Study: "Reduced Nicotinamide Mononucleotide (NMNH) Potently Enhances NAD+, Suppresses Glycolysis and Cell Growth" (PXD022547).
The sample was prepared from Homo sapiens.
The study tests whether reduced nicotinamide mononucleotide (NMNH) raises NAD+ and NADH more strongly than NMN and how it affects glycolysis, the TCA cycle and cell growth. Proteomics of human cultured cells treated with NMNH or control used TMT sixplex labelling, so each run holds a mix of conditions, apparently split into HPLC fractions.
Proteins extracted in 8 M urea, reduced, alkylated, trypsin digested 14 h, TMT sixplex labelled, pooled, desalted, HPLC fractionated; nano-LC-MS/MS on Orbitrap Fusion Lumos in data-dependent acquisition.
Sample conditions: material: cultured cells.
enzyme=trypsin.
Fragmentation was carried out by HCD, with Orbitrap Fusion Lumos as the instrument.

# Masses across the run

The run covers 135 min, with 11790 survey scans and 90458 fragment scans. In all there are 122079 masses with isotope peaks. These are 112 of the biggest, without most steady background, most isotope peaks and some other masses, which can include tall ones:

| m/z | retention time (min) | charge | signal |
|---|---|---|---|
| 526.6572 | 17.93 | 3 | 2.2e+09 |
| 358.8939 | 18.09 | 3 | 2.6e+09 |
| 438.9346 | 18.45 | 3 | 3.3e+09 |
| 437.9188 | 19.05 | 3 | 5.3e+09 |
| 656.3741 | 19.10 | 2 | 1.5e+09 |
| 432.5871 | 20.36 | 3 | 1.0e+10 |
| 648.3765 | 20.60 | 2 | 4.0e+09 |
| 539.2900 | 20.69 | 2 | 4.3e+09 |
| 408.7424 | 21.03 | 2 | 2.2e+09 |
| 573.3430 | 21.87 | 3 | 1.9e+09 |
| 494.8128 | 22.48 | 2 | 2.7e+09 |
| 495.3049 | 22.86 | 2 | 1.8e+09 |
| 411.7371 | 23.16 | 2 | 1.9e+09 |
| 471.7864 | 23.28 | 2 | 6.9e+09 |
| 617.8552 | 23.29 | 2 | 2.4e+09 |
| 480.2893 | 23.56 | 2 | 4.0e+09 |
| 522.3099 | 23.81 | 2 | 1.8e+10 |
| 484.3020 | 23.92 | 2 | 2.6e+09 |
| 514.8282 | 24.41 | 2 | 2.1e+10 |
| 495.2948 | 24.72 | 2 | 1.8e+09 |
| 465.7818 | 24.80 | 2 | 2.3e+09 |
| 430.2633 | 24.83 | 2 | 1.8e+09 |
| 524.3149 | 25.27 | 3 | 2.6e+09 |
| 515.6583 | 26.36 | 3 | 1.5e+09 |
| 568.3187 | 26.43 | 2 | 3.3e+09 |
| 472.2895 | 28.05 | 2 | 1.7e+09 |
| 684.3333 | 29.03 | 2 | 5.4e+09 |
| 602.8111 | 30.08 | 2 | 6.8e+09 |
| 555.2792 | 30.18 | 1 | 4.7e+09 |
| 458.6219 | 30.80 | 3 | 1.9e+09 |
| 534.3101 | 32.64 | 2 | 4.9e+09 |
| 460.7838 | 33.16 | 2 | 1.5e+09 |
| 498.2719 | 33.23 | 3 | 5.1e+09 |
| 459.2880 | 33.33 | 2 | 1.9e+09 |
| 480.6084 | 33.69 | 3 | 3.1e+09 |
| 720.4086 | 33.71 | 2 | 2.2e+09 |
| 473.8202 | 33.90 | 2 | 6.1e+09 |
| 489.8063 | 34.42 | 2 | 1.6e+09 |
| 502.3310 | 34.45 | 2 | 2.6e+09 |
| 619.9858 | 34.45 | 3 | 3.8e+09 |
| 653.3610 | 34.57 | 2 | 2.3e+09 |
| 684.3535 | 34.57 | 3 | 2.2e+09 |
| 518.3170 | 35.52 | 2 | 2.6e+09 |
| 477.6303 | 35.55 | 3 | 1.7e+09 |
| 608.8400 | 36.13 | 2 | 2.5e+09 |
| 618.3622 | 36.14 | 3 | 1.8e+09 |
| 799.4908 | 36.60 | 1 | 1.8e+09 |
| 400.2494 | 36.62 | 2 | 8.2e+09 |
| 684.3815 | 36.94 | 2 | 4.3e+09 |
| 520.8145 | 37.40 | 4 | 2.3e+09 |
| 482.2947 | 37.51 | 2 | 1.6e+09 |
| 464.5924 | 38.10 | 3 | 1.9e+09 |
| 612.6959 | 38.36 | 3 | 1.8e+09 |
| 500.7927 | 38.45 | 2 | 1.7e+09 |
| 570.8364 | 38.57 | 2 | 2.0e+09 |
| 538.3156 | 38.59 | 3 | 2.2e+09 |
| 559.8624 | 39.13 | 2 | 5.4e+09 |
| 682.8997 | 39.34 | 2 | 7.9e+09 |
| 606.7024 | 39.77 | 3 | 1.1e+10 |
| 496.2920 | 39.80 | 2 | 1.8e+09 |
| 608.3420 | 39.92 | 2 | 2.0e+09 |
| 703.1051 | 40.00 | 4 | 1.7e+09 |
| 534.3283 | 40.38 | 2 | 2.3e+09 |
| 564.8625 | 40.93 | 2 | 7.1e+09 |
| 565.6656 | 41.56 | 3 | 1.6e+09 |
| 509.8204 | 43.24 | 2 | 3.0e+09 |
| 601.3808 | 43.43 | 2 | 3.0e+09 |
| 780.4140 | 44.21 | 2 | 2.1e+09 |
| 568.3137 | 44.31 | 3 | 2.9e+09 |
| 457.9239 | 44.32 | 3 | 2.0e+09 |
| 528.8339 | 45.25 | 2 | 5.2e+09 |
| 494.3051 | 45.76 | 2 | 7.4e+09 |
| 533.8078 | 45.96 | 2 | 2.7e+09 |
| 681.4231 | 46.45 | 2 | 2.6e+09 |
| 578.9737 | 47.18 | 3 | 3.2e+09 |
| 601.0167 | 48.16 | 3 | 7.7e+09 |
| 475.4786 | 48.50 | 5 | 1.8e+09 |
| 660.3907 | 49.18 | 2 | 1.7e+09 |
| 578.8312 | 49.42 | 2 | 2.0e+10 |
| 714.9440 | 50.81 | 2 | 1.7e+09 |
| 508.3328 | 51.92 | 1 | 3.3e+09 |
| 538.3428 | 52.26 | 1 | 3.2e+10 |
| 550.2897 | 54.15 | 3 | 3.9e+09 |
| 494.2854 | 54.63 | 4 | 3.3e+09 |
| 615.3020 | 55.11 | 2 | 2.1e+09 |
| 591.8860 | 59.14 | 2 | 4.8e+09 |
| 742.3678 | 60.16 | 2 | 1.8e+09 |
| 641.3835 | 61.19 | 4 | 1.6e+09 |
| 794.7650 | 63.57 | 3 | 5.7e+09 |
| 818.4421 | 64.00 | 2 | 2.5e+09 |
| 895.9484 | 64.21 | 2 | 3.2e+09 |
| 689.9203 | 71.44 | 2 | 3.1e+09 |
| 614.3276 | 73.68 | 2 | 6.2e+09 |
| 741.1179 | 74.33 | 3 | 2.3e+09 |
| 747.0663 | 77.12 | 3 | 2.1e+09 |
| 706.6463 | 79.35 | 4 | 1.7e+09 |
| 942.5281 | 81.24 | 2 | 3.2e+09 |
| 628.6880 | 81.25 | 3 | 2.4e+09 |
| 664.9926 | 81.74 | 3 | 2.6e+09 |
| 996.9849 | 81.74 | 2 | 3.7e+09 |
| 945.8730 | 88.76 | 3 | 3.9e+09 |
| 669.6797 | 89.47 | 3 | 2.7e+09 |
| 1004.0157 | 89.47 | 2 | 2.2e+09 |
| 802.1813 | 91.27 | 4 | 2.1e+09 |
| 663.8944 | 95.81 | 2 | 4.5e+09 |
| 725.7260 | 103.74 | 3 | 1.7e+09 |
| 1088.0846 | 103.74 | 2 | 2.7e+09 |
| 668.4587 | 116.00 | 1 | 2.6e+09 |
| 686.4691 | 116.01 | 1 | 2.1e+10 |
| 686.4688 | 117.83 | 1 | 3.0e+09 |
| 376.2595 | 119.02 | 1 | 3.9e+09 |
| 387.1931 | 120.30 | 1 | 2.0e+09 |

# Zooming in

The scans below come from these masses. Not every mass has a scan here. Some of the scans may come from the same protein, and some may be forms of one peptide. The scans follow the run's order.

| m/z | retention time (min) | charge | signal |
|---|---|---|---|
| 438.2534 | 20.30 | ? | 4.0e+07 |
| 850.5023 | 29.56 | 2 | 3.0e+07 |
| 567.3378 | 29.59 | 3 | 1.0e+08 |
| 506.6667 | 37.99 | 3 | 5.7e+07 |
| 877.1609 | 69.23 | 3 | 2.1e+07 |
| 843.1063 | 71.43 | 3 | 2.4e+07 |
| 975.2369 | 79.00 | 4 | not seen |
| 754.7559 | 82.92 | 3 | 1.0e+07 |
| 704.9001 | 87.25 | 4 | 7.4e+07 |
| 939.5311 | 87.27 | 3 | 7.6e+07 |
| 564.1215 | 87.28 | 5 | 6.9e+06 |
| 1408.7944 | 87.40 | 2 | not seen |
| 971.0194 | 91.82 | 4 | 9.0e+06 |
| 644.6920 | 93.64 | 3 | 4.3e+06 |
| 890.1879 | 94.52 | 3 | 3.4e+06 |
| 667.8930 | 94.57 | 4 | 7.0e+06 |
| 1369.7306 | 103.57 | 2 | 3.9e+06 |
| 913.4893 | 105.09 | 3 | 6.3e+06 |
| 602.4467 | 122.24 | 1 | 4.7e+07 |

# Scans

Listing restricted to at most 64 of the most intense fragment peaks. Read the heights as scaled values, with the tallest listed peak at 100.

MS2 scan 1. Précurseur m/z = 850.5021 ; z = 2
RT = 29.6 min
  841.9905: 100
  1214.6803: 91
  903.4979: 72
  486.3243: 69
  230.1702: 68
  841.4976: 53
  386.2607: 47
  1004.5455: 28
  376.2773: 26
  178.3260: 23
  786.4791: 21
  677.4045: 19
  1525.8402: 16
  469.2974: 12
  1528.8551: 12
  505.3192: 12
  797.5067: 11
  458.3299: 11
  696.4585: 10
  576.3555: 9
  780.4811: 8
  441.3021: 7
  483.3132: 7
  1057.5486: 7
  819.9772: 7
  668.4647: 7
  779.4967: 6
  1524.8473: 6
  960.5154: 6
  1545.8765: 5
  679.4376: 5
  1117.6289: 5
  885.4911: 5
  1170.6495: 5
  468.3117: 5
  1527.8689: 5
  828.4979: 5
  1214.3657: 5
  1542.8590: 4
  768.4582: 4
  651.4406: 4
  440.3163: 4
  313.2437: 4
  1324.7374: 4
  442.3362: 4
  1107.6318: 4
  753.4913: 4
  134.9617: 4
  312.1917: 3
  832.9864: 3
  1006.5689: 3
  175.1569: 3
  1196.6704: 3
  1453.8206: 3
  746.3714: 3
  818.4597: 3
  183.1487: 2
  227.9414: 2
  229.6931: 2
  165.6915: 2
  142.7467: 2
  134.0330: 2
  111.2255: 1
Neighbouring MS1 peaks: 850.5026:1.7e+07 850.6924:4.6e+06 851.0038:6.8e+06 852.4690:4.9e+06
Assignment: QK[+229.1629]PITPETAEK[+229.1629]
Match probability: 0.99
Source protein: Cell division control protein 42 homolog (CDC42, P60953)
Marked peaks: 230.1702 [cleaved tag]; 312.1917 [int. PIT]; 376.2773 [y1]; 458.3299 [a2]; 468.3117 [b2-H2O]; 469.2974 [b2-NH3]; 486.3243 [b2]; 505.3192 [y2]; 576.3555 [y3]; 668.4647 [a4]; 677.4045 [y4]; 679.4376 [b4-NH3]; 696.4585 [b4]; 779.4967 [b5-H2O]; 780.4811 [b5-NH3]; 786.4791 [y10++]; 797.5067 [b5]; 841.4976 [prec-H2O++]; 841.9905 [prec-NH3++]; 885.4911 [y6-H2O]; 903.4979 [y6]; 1004.5455 [y7]; 1006.5689 [b7-NH3]; 1107.6318 [b8-NH3]; 1117.6289 [y8]; 1196.6704 [y9-H2O]; 1214.6803 [y9]; 1324.7374 [b10]

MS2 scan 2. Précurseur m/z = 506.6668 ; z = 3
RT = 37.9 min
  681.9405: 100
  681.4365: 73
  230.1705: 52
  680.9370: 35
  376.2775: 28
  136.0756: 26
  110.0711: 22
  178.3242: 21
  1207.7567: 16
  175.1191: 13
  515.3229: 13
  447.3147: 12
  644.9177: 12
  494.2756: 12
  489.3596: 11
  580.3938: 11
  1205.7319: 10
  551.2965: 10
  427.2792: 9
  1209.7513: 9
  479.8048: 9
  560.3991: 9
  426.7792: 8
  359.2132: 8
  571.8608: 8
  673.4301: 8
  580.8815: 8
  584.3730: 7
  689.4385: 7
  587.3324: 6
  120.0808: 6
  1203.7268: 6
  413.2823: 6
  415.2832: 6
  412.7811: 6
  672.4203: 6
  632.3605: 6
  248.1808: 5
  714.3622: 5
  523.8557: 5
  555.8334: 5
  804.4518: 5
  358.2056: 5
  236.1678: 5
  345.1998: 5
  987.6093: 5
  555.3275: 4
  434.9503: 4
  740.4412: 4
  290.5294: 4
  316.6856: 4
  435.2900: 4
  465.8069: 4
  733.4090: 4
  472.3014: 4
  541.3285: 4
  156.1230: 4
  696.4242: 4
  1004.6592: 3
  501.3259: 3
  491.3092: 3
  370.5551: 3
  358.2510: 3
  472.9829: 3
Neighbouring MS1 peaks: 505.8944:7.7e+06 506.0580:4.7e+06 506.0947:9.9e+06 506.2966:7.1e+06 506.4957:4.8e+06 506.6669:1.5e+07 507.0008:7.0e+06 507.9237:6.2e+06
Assignment: [+229.1629]-EIK[+229.1629]EAIK[+229.1629]
Match probability: 0.65
Competing matches: [+229.1629]-ELK[+229.1629]EAIK[+229.1629] - 0.35
Mass alone cannot separate the I and L versions.
Source protein: Annexin A11 (ANXA11, P50995) (or a close relative)
Marked peaks for the leading candidate: 230.1705 [cleaved tag]; 359.2132 [b1]; 376.2775 [y1]; 415.2832 [b3++]; 472.3014 [b2]; 479.8048 [b4++]; 489.3596 [y2]; 515.3229 [b5++]; 523.8557 [y5++]; 560.3991 [y3]; 571.8608 [b6++]; 580.3938 [y6++]; 672.4203 [y4-NH3]; 689.4385 [y4]

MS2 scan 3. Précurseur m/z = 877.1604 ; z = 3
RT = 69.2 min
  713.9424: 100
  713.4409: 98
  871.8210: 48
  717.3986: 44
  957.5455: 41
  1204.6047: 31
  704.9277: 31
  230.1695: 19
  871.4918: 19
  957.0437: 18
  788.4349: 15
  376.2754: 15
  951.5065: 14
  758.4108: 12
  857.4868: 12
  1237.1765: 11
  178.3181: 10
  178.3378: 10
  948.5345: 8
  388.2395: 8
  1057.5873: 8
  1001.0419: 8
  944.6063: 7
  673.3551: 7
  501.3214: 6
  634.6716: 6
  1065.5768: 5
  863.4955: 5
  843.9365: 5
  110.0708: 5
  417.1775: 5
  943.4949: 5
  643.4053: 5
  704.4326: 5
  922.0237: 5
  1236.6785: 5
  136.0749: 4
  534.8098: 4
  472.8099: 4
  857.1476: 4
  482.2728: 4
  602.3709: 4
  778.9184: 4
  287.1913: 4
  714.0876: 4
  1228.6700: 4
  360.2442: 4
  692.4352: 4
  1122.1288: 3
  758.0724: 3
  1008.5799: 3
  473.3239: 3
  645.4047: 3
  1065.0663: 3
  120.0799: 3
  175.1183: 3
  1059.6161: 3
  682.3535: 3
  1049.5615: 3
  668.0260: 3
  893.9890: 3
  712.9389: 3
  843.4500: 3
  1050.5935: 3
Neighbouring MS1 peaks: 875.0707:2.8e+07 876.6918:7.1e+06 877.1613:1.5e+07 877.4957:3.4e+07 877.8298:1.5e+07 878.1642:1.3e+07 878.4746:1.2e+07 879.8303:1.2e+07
Assignment: [+229.1629]-GTITDAPGFDPLRDAEVLRK[+229.1629]
Match probability: 0.99
Source protein: Annexin A11 (ANXA11, P50995)
Marked peaks: 120.0799 [F immonium]; 230.1695 [cleaved tag]; 287.1913 [b1]; 360.2442 [a2]; 376.2754 [y1]; 388.2395 [b2]; 417.1775 [int. PGFD]; 472.8099 [y6++]; 473.3239 [a3]; 482.2728 [int. DPLR]; 501.3214 [b3]; 602.3709 [b4]; 682.3535 [int. PLRDAE]; 704.4326 [y10-H2O++]; 704.9277 [y10-NH3++]; 713.4409 [y10++]; 713.9424 [y10++ iso1]; 717.3986 [b5]; 788.4349 [b6]; 871.4918 [prec-NH3+++]; 871.8210 [prec-NH3+++ iso1]; 944.6063 [y6]; 948.5345 [y15-NH3++]; 957.0437 [y15++]; 1049.5615 [b18++]; 1204.6047 [b10]

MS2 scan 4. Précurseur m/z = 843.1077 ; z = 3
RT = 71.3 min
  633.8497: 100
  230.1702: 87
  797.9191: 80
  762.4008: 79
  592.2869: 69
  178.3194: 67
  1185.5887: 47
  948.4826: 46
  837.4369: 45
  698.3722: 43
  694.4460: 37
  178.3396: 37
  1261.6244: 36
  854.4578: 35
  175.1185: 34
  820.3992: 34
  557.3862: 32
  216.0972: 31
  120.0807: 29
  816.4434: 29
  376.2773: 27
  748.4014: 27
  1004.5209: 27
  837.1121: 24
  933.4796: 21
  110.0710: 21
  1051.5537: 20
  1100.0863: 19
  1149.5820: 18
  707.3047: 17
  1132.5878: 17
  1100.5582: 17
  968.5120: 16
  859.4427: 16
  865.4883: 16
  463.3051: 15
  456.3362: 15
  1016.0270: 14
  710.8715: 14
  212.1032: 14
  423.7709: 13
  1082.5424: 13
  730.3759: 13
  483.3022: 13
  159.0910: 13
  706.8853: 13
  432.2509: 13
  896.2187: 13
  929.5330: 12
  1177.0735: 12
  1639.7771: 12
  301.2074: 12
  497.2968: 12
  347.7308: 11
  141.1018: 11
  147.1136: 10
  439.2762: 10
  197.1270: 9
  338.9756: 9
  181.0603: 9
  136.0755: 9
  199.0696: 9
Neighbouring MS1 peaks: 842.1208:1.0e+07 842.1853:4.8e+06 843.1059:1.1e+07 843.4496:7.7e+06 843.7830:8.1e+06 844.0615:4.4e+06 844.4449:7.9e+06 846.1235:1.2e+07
Assignment: [+229.1629]-AMK[+229.1629]GFGTDEQAIIDC[+57.0215]LGSR
Match probability: 0.99
Source protein: Annexin A11 (ANXA11, P50995)
Marked peaks: 120.0807 [F immonium]; 175.1185 [y1]; 230.1702 [cleaved tag]; 301.2074 [b1]; 423.7709 [b4++]; 432.2509 [b2]; 497.2968 [b5++]; 592.2869 [y5]; 633.8497 [b8++]; 698.3722 [b9++]; 707.3047 [y6]; 762.4008 [b10++]; 797.9191 [b11++]; 820.3992 [y7]; 837.1121 [prec-H2O+++]; 837.4369 [prec-NH3+++]; 854.4578 [b12++]; 933.4796 [y8]; 968.5120 [b14++]; 1004.5209 [y9]; 1132.5878 [y10]; 1261.6244 [y11]

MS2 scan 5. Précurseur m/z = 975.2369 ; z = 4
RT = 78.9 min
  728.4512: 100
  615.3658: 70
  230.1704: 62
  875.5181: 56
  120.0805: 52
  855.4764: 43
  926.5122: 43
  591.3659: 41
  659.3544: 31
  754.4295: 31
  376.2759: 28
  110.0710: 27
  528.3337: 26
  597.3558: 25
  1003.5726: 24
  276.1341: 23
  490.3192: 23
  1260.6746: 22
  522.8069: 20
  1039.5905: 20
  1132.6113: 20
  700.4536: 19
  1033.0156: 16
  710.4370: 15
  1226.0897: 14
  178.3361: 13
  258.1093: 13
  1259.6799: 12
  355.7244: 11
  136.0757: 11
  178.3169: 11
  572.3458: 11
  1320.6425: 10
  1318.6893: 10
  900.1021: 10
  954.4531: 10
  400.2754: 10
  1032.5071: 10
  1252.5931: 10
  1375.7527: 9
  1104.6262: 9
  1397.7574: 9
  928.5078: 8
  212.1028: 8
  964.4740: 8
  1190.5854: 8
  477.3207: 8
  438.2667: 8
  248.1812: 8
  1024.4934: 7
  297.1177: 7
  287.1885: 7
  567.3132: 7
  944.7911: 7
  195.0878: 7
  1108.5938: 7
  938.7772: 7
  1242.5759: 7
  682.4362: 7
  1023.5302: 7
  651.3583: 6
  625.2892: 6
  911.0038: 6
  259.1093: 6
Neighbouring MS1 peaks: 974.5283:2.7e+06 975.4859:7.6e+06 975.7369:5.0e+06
Assignment: [+229.1629]-GLQSIFQEQGMAESVHTWQDHGYLATYTNK[+229.1629]
Match probability: 0.99
Source protein: Spermine synthase (SMS, P52788)
Marked peaks: 110.0710 [H immonium]; 120.0805 [F immonium]; 136.0757 [Y immonium]; 195.0878 [int. HG]; 230.1704 [cleaved tag]; 258.1093 [int. QE]; 276.1341 [int. FQ]; 287.1885 [b1]; 376.2759 [y1]; 400.2754 [b2]; 490.3192 [y2]; 528.3337 [b3]; 591.3659 [y3]; 597.3558 [b4-H2O]; 615.3658 [b4]; 700.4536 [a5]; 710.4370 [b5-H2O]; 728.4512 [b5]; 754.4295 [y4]; 855.4764 [y5]; 875.5181 [b6]; 926.5122 [y6]; 1003.5726 [b7]; 1032.5071 [y15++]; 1033.0156 [y15++ iso1]; 1039.5905 [y7]; 1104.6262 [a8]; 1132.6113 [b8]; 1259.6799 [y9]; 1260.6746 [b9]

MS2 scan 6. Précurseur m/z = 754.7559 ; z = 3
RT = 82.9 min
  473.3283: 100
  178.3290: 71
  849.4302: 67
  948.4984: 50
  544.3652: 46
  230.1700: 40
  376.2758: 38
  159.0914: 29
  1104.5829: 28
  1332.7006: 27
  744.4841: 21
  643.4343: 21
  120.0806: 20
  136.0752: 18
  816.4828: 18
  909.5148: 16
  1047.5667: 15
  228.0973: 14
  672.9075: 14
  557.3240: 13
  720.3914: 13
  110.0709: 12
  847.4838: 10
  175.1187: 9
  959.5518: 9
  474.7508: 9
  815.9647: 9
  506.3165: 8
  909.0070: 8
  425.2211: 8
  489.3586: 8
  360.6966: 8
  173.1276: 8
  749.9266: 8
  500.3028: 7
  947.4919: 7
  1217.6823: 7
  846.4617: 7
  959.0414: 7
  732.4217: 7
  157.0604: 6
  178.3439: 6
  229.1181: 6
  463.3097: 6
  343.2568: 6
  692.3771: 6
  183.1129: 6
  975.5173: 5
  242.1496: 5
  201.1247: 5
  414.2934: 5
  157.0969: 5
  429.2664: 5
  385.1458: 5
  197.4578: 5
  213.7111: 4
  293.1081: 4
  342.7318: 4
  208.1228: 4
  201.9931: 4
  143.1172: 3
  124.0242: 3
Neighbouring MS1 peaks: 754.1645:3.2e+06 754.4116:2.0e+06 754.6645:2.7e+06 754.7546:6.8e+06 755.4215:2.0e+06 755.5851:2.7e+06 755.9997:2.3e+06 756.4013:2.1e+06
Assignment: [+229.1629]-AQAGYEVVGLDWTVAPK[+229.1629]
Match probability: 0.99
Source protein: Uroporphyrinogen decarboxylase (UROD, P06132)
Marked peaks: 136.0752 [Y immonium]; 157.0969 [int. VG]; 159.0914 [W immonium]; 173.1276 [int. TV-CO]; 183.1129 [int. TV-H2O]; 201.1247 [int. TV]; 229.1181 [int. EV]; 230.1700 [cleaved tag]; 376.2758 [y1]; 429.2664 [b2]; 473.3283 [y2]; 500.3028 [b3]; 544.3652 [y3]; 557.3240 [b4]; 643.4343 [y4]; 720.3914 [b5]; 744.4841 [y5]; 849.4302 [b6]; 948.4984 [b7]; 1047.5667 [b8]; 1104.5829 [b9]; 1217.6823 [b10]; 1332.7006 [b11]

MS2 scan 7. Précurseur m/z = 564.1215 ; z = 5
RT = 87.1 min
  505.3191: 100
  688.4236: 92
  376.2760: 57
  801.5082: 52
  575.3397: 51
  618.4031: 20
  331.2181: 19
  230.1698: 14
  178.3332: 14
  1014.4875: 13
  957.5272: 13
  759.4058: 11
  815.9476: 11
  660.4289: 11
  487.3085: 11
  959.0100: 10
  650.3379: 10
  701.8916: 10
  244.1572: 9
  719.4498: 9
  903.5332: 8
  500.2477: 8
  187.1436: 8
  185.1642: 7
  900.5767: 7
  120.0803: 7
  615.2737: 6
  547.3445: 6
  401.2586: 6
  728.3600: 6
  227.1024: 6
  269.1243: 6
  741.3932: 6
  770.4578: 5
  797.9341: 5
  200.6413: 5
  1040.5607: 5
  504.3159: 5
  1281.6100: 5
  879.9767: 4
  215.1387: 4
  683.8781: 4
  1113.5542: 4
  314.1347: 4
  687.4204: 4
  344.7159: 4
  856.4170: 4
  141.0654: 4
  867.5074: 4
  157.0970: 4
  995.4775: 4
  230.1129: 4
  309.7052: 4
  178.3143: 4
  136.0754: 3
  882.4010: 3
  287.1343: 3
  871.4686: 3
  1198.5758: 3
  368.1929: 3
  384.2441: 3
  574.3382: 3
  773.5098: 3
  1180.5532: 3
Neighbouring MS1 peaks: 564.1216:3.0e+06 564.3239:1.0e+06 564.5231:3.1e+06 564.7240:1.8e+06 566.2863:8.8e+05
Assignment: [+229.1629]-TPFLLVGTQIDLRDDPSTIEK[+229.1629]
Match probability: 0.99
Source protein: Cell division control protein 42 homolog (CDC42, P60953)
Marked peaks: 120.0803 [F immonium]; 157.0970 [int. VG]; 187.1436 [int. TI-CO]; 215.1387 [int. TI]; 230.1129 [int. TQ]; 230.1698 [cleaved tag]; 244.1572 [y2-H2O++]; 269.1243 [int. GTQ-H2O]; 287.1343 [int. GTQ]; 309.7052 [y3++]; 331.2181 [b1]; 376.2760 [y1]; 487.3085 [y2-H2O]; 500.2477 [int. DLRD]; 505.3191 [y2]; 547.3445 [a3]; 575.3397 [b3]; 618.4031 [y3]; 660.4289 [a4]; 688.4236 [b4]; 701.8916 [y10++]; 719.4498 [y4]; 759.4058 [y11++]; 773.5098 [a5]; 801.5082 [b5]; 815.9476 [y12++]; 871.4686 [y13-NH3++]; 879.9767 [y13++]; 900.5767 [b6]; 903.5332 [y6]; 957.5272 [b15++]; 959.0100 [y15++]; 1040.5607 [b17-H2O++]

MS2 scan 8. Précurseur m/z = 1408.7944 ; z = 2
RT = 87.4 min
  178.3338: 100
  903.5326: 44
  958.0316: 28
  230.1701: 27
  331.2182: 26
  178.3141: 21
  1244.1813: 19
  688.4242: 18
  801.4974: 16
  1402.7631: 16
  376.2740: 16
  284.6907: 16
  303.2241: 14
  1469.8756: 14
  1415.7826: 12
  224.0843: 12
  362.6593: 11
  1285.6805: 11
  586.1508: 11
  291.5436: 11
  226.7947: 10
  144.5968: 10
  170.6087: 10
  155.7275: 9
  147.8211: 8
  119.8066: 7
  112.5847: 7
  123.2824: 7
The same neutral mass as scan 7, at another charge and at about the same time. Recurring here: scan 7's b1, b4, b5, y1 and y6.
Assignment: [+229.1629]-TPFLLVGTQIDLRDDPSTIEK[+229.1629]
Match probability: 0.90
Source protein: Cell division control protein 42 homolog (CDC42, P60953)
Marked peaks: 230.1701 [cleaved tag]; 303.2241 [a1]; 331.2182 [b1]; 376.2740 [y1]; 688.4242 [b4]; 801.4974 [b5]; 903.5326 [y6]; 1402.7631 [y10]

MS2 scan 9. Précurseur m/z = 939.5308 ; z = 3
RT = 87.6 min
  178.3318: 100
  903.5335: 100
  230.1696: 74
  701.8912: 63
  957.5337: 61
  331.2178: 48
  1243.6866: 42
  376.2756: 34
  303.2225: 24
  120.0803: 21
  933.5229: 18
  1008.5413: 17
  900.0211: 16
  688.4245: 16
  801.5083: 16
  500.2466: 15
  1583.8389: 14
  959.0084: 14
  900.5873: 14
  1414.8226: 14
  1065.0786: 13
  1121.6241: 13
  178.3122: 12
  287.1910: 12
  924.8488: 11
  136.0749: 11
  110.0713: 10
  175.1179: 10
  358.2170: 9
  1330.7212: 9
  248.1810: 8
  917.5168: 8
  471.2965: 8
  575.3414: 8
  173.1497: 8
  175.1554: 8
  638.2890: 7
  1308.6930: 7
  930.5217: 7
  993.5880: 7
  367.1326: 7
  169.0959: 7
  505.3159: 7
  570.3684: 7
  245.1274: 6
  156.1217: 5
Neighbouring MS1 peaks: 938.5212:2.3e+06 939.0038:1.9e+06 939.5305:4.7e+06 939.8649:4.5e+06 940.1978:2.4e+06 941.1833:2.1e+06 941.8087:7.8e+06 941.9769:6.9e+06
Same neutral mass as scan 7, at another charge. Recurring here: scan 7's b5, b6, b15++, y1, y2, y6, y10++ and y15++.
Assignment: [+229.1629]-TPFLLVGTQIDLRDDPSTIEK[+229.1629]
Match probability: 0.99
Source protein: Cell division control protein 42 homolog (CDC42, P60953)
Marked peaks: 120.0803 [F immonium]; 230.1696 [cleaved tag]; 245.1274 [int. PF]; 303.2225 [a1]; 331.2178 [b1]; 376.2756 [y1]; 471.2965 [int. PFLL]; 500.2466 [int. DLRD]; 505.3159 [y2]; 570.3684 [int. PFLLV]; 575.3414 [b3]; 688.4245 [b4]; 701.8912 [y10++]; 801.5083 [b5]; 900.0211 [b14++]; 900.5873 [b6]; 903.5335 [y6]; 933.5229 [prec-H2O+++]; 957.5337 [b15++]; 959.0084 [y15++]; 1008.5413 [y16++]; 1065.0786 [y17++]; 1121.6241 [y18++]; 1243.6866 [y20++]; 1414.8226 [b11]

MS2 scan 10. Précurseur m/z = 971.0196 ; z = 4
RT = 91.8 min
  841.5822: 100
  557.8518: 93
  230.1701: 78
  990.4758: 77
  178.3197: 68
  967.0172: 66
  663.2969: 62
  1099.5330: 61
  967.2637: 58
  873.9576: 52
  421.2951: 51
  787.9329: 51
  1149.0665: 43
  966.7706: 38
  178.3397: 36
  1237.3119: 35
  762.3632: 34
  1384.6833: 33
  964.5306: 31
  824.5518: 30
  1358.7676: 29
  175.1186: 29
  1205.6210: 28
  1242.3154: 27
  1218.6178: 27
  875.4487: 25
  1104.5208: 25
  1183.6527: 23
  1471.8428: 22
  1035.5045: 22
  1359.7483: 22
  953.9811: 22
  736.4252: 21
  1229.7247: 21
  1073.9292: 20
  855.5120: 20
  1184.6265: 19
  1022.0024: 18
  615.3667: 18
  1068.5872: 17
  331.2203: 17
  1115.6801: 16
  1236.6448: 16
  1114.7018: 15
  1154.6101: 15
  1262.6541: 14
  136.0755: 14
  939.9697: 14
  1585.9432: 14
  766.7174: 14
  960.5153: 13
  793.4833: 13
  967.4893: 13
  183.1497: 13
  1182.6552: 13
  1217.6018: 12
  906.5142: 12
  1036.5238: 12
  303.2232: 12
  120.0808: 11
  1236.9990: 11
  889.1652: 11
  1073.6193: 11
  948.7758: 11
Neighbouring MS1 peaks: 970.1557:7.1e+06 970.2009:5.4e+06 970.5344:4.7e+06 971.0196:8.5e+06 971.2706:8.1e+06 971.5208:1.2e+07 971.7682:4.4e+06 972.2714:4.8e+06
Assignment: [+229.1629]-TC[+57.0215]GDVLDNLK[+229.1629]GDC[+57.0215]YQVLIEDC[+57.0215]IPVLK[+229.1629]R
Match probability: 0.99
Source protein: Spermine synthase (SMS, P52788)
Marked peaks: 136.0755 [Y immonium]; 175.1186 [y1]; 230.1701 [cleaved tag]; 303.2232 [a1]; 331.2203 [b1]; 421.2951 [y5++]; 557.8518 [y7++]; 615.3667 [y8++]; 663.2969 [b4]; 736.4252 [y10++]; 762.3632 [b5]; 787.9329 [b10++]; 824.5518 [y5-NH3]; 841.5822 [y5]; 873.9576 [b12++]; 875.4487 [b6]; 953.9811 [b13++]; 964.5306 [y20+++]; 966.7706 [prec-NH3++++]; 967.0172 [prec-NH3++++ iso1]; 967.2637 [prec-NH3++++ iso2]; 990.4758 [b7]; 1035.5045 [b14++]; 1099.5330 [b15++]; 1104.5208 [b8]; 1114.7018 [y7]; 1149.0665 [b16++]; 1205.6210 [b17++]; 1217.6018 [b9]; 1229.7247 [y8]; 1358.7676 [y9]; 1471.8428 [y10]

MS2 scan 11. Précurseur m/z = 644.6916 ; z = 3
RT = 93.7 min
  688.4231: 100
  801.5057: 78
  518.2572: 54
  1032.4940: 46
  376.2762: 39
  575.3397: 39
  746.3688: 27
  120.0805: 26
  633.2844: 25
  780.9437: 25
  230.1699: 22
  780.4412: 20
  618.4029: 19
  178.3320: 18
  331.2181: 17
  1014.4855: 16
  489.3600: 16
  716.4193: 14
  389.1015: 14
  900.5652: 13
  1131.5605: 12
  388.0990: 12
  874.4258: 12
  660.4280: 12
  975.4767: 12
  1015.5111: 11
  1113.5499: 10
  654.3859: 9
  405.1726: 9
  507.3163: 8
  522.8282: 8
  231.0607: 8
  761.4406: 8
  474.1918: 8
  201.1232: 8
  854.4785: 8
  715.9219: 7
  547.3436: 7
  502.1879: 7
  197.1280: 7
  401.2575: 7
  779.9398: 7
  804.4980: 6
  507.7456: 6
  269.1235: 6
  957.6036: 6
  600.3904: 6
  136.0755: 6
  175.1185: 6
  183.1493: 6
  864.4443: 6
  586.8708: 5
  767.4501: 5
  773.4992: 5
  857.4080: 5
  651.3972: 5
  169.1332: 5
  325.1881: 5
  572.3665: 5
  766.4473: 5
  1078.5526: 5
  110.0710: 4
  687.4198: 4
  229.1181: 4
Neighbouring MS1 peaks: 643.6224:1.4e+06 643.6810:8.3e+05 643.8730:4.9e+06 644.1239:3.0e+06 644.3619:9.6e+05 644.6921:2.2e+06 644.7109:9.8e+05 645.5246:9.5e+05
Compared with scan 9, this peptide measures about 884.52 Da lighter. Recurring here: scan 9's b1, b3, b4 and b5.
Assignment: [+229.1629]-TPFLLVGTQIDLRDD
Match probability: 0.99
Source protein: Cell division control protein 42 homolog (CDC42, P60953)
Marked peaks: 120.0805 [F immonium]; 201.1232 [int. ID-CO]; 229.1181 [int. ID]; 230.1699 [cleaved tag]; 231.0607 [y2-H2O]; 331.2181 [b1]; 405.1726 [y3]; 507.7456 [y9-H2O++]; 518.2572 [y4]; 547.3436 [a3]; 575.3397 [b3]; 633.2844 [y5]; 660.4280 [a4]; 688.4231 [b4]; 746.3688 [y6]; 801.5057 [b5]; 857.4080 [y7-NH3]; 874.4258 [y7]; 957.6036 [b7]; 975.4767 [y8]; 1014.4855 [y9-H2O]; 1032.4940 [y9]; 1113.5499 [y10-H2O]; 1131.5605 [y10]

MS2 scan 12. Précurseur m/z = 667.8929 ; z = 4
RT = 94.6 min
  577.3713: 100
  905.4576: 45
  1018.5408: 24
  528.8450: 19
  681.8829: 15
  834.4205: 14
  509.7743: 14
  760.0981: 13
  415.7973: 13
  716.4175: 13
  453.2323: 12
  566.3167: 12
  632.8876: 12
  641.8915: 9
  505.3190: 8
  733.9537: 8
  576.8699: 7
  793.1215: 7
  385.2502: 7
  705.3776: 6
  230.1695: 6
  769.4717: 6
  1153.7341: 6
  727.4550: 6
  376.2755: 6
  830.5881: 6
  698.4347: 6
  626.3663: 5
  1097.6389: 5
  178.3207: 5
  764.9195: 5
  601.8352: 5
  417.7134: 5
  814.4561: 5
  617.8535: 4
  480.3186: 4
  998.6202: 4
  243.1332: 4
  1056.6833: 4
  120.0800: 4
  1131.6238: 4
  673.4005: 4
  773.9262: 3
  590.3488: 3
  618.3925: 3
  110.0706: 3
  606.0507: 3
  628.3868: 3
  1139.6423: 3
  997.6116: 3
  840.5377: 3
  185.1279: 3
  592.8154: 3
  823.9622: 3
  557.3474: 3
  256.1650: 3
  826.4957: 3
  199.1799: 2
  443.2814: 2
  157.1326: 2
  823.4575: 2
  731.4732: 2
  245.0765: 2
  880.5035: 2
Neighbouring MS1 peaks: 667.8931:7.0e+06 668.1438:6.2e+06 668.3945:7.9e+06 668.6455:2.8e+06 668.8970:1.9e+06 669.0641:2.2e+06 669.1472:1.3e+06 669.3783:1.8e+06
Assignment: [+229.1629]-NVFDEAILAALEPPEPK[+229.1629]K[+229.1629]
Match probability: 0.99
Source protein: Cell division control protein 42 homolog (CDC42, P60953)
Marked peaks: 120.0800 [F immonium]; 157.1326 [int. AI-CO]; 185.1279 [int. AI]; 230.1695 [cleaved tag]; 243.1332 [int. LE]; 245.0765 [int. DE]; 256.1650 [int. LAA]; 376.2755 [y1]; 385.2502 [y6+++]; 415.7973 [y3++]; 443.2814 [b2]; 480.3186 [y4++]; 528.8450 [y5++]; 577.3713 [y6++]; 590.3488 [b3]; 632.8876 [y7-H2O++]; 641.8915 [y7++]; 698.4347 [y8++]; 705.3776 [b4]; 733.9537 [y9++]; 769.4717 [y10++]; 830.5881 [y3]; 834.4205 [b5]; 905.4576 [b6]; 1018.5408 [b7]; 1056.6833 [y5]; 1131.6238 [b8]; 1153.7341 [y6]

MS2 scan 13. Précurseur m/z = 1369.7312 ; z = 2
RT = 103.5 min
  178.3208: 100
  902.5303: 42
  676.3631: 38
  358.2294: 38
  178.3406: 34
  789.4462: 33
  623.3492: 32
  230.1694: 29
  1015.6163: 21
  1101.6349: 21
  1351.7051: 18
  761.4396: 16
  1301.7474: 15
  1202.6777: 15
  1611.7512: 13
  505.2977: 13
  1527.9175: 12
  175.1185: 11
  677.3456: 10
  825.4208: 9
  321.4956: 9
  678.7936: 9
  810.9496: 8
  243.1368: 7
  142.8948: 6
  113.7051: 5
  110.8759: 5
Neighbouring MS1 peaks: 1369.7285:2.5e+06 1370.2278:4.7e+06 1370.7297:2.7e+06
Assignment: [+229.1629]-QFGNILILSGDVNLAESDLAYTR
Match probability: 0.90
Source protein: Spermine synthase (SMS, P52788)
Marked peaks: 175.1185 [y1]; 230.1694 [cleaved tag]; 358.2294 [b1]; 505.2977 [b2]; 623.3492 [y5]; 676.3631 [b4]; 789.4462 [b5]; 902.5303 [b6]; 1015.6163 [b7]

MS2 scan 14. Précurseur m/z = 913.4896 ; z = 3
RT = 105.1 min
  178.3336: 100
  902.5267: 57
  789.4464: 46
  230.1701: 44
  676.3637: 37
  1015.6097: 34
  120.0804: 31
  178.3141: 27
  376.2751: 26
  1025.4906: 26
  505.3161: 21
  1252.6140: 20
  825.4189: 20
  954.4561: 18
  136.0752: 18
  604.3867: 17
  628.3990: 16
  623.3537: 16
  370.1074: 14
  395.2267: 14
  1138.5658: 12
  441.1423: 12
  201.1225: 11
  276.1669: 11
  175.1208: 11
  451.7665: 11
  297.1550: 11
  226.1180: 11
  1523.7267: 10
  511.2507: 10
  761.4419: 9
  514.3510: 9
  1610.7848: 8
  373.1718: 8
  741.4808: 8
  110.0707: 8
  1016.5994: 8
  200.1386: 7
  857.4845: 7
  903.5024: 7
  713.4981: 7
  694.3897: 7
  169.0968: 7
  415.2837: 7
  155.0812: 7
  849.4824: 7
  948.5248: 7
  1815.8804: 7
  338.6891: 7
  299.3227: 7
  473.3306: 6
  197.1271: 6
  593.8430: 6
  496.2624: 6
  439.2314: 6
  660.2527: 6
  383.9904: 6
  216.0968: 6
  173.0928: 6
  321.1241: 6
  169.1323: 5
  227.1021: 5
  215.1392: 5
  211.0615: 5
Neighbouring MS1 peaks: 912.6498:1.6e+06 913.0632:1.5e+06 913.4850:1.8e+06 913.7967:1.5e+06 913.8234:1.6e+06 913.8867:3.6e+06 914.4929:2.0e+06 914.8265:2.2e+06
The same neutral mass as scan 13, at another charge, but 2 min later. Shared peaks include scan 13's b4, b5, b6, b7, y1 and y5.
Assignment: [+229.1629]-QFGNILILSGDVNLAESDLAYTR
Match probability: 0.99
Source protein: Spermine synthase (SMS, P52788)
Marked peaks: 120.0804 [F immonium]; 136.0752 [Y immonium]; 175.1208 [y1]; 201.1225 [int. LS]; 230.1701 [cleaved tag]; 276.1669 [y2]; 373.1718 [int. LSGD]; 439.2314 [y3]; 623.3537 [y5]; 676.3637 [b4]; 789.4464 [b5]; 825.4189 [y7]; 902.5267 [b6]; 954.4561 [y8]; 1015.6097 [b7]; 1025.4906 [y9]; 1138.5658 [y10]; 1252.6140 [y11]; 1523.7267 [y14]; 1610.7848 [y15]

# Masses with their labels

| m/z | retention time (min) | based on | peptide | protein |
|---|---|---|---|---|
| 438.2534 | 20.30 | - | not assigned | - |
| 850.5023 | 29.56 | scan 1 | QK[+229.1629]PITPETAEK[+229.1629] | CDC42 |
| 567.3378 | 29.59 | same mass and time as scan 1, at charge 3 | QK[+229.1629]PITPETAEK[+229.1629] | CDC42 |
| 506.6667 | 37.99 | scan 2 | [+229.1629]-EIK[+229.1629]EAIK[+229.1629] (I or L uncertain) | ANXA11 (or a close relative) |
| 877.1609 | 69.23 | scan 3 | [+229.1629]-GTITDAPGFDPLRDAEVLRK[+229.1629] | ANXA11 |
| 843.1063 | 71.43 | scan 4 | [+229.1629]-AMK[+229.1629]GFGTDEQAIIDC[+57.0215]LGSR | ANXA11 |
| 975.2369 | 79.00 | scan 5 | [+229.1629]-GLQSIFQEQGMAESVHTWQDHGYLATYTNK[+229.1629] | SMS |
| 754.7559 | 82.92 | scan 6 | [+229.1629]-AQAGYEVVGLDWTVAPK[+229.1629] | UROD |
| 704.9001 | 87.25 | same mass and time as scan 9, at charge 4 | [+229.1629]-TPFLLVGTQIDLRDDPSTIEK[+229.1629] | CDC42 |
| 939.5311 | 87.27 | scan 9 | [+229.1629]-TPFLLVGTQIDLRDDPSTIEK[+229.1629] | CDC42 |
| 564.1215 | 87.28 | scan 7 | [+229.1629]-TPFLLVGTQIDLRDDPSTIEK[+229.1629] | CDC42 |
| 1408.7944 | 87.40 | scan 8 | [+229.1629]-TPFLLVGTQIDLRDDPSTIEK[+229.1629] | CDC42 |
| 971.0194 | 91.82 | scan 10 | [+229.1629]-TC[+57.0215]GDVLDNLK[+229.1629]GDC[+57.0215]YQVLIEDC[+57.0215]IPVLK[+229.1629]R | SMS |
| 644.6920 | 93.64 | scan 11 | [+229.1629]-TPFLLVGTQIDLRDD | CDC42 |
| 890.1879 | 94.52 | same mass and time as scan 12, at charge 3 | [+229.1629]-NVFDEAILAALEPPEPK[+229.1629]K[+229.1629] | CDC42 |
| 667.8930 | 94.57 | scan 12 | [+229.1629]-NVFDEAILAALEPPEPK[+229.1629]K[+229.1629] | CDC42 |
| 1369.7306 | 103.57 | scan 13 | [+229.1629]-QFGNILILSGDVNLAESDLAYTR | SMS |
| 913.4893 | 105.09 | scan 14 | [+229.1629]-QFGNILILSGDVNLAESDLAYTR | SMS |
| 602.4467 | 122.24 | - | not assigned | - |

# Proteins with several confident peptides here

- Scans 1, 7, 8, 9, 11 and 12: 4 peptides of Cell division control protein 42 homolog (CDC42, P60953). These scans cover residues 108-128, 134-144 and 167-184 of its 191 residues.
- Scans 2, 3 and 4: 3 peptides of Annexin A11 (ANXA11, P50995). These scans cover residues 192-230 and 280-286 of its 505 residues. 1 of the peptides could also come from a close relative.
- Scans 5, 10, 13 and 14: 3 peptides of Spermine synthase (SMS, P52788). These scans cover residues 25-54, 157-179 and 236-262 of its 366 residues.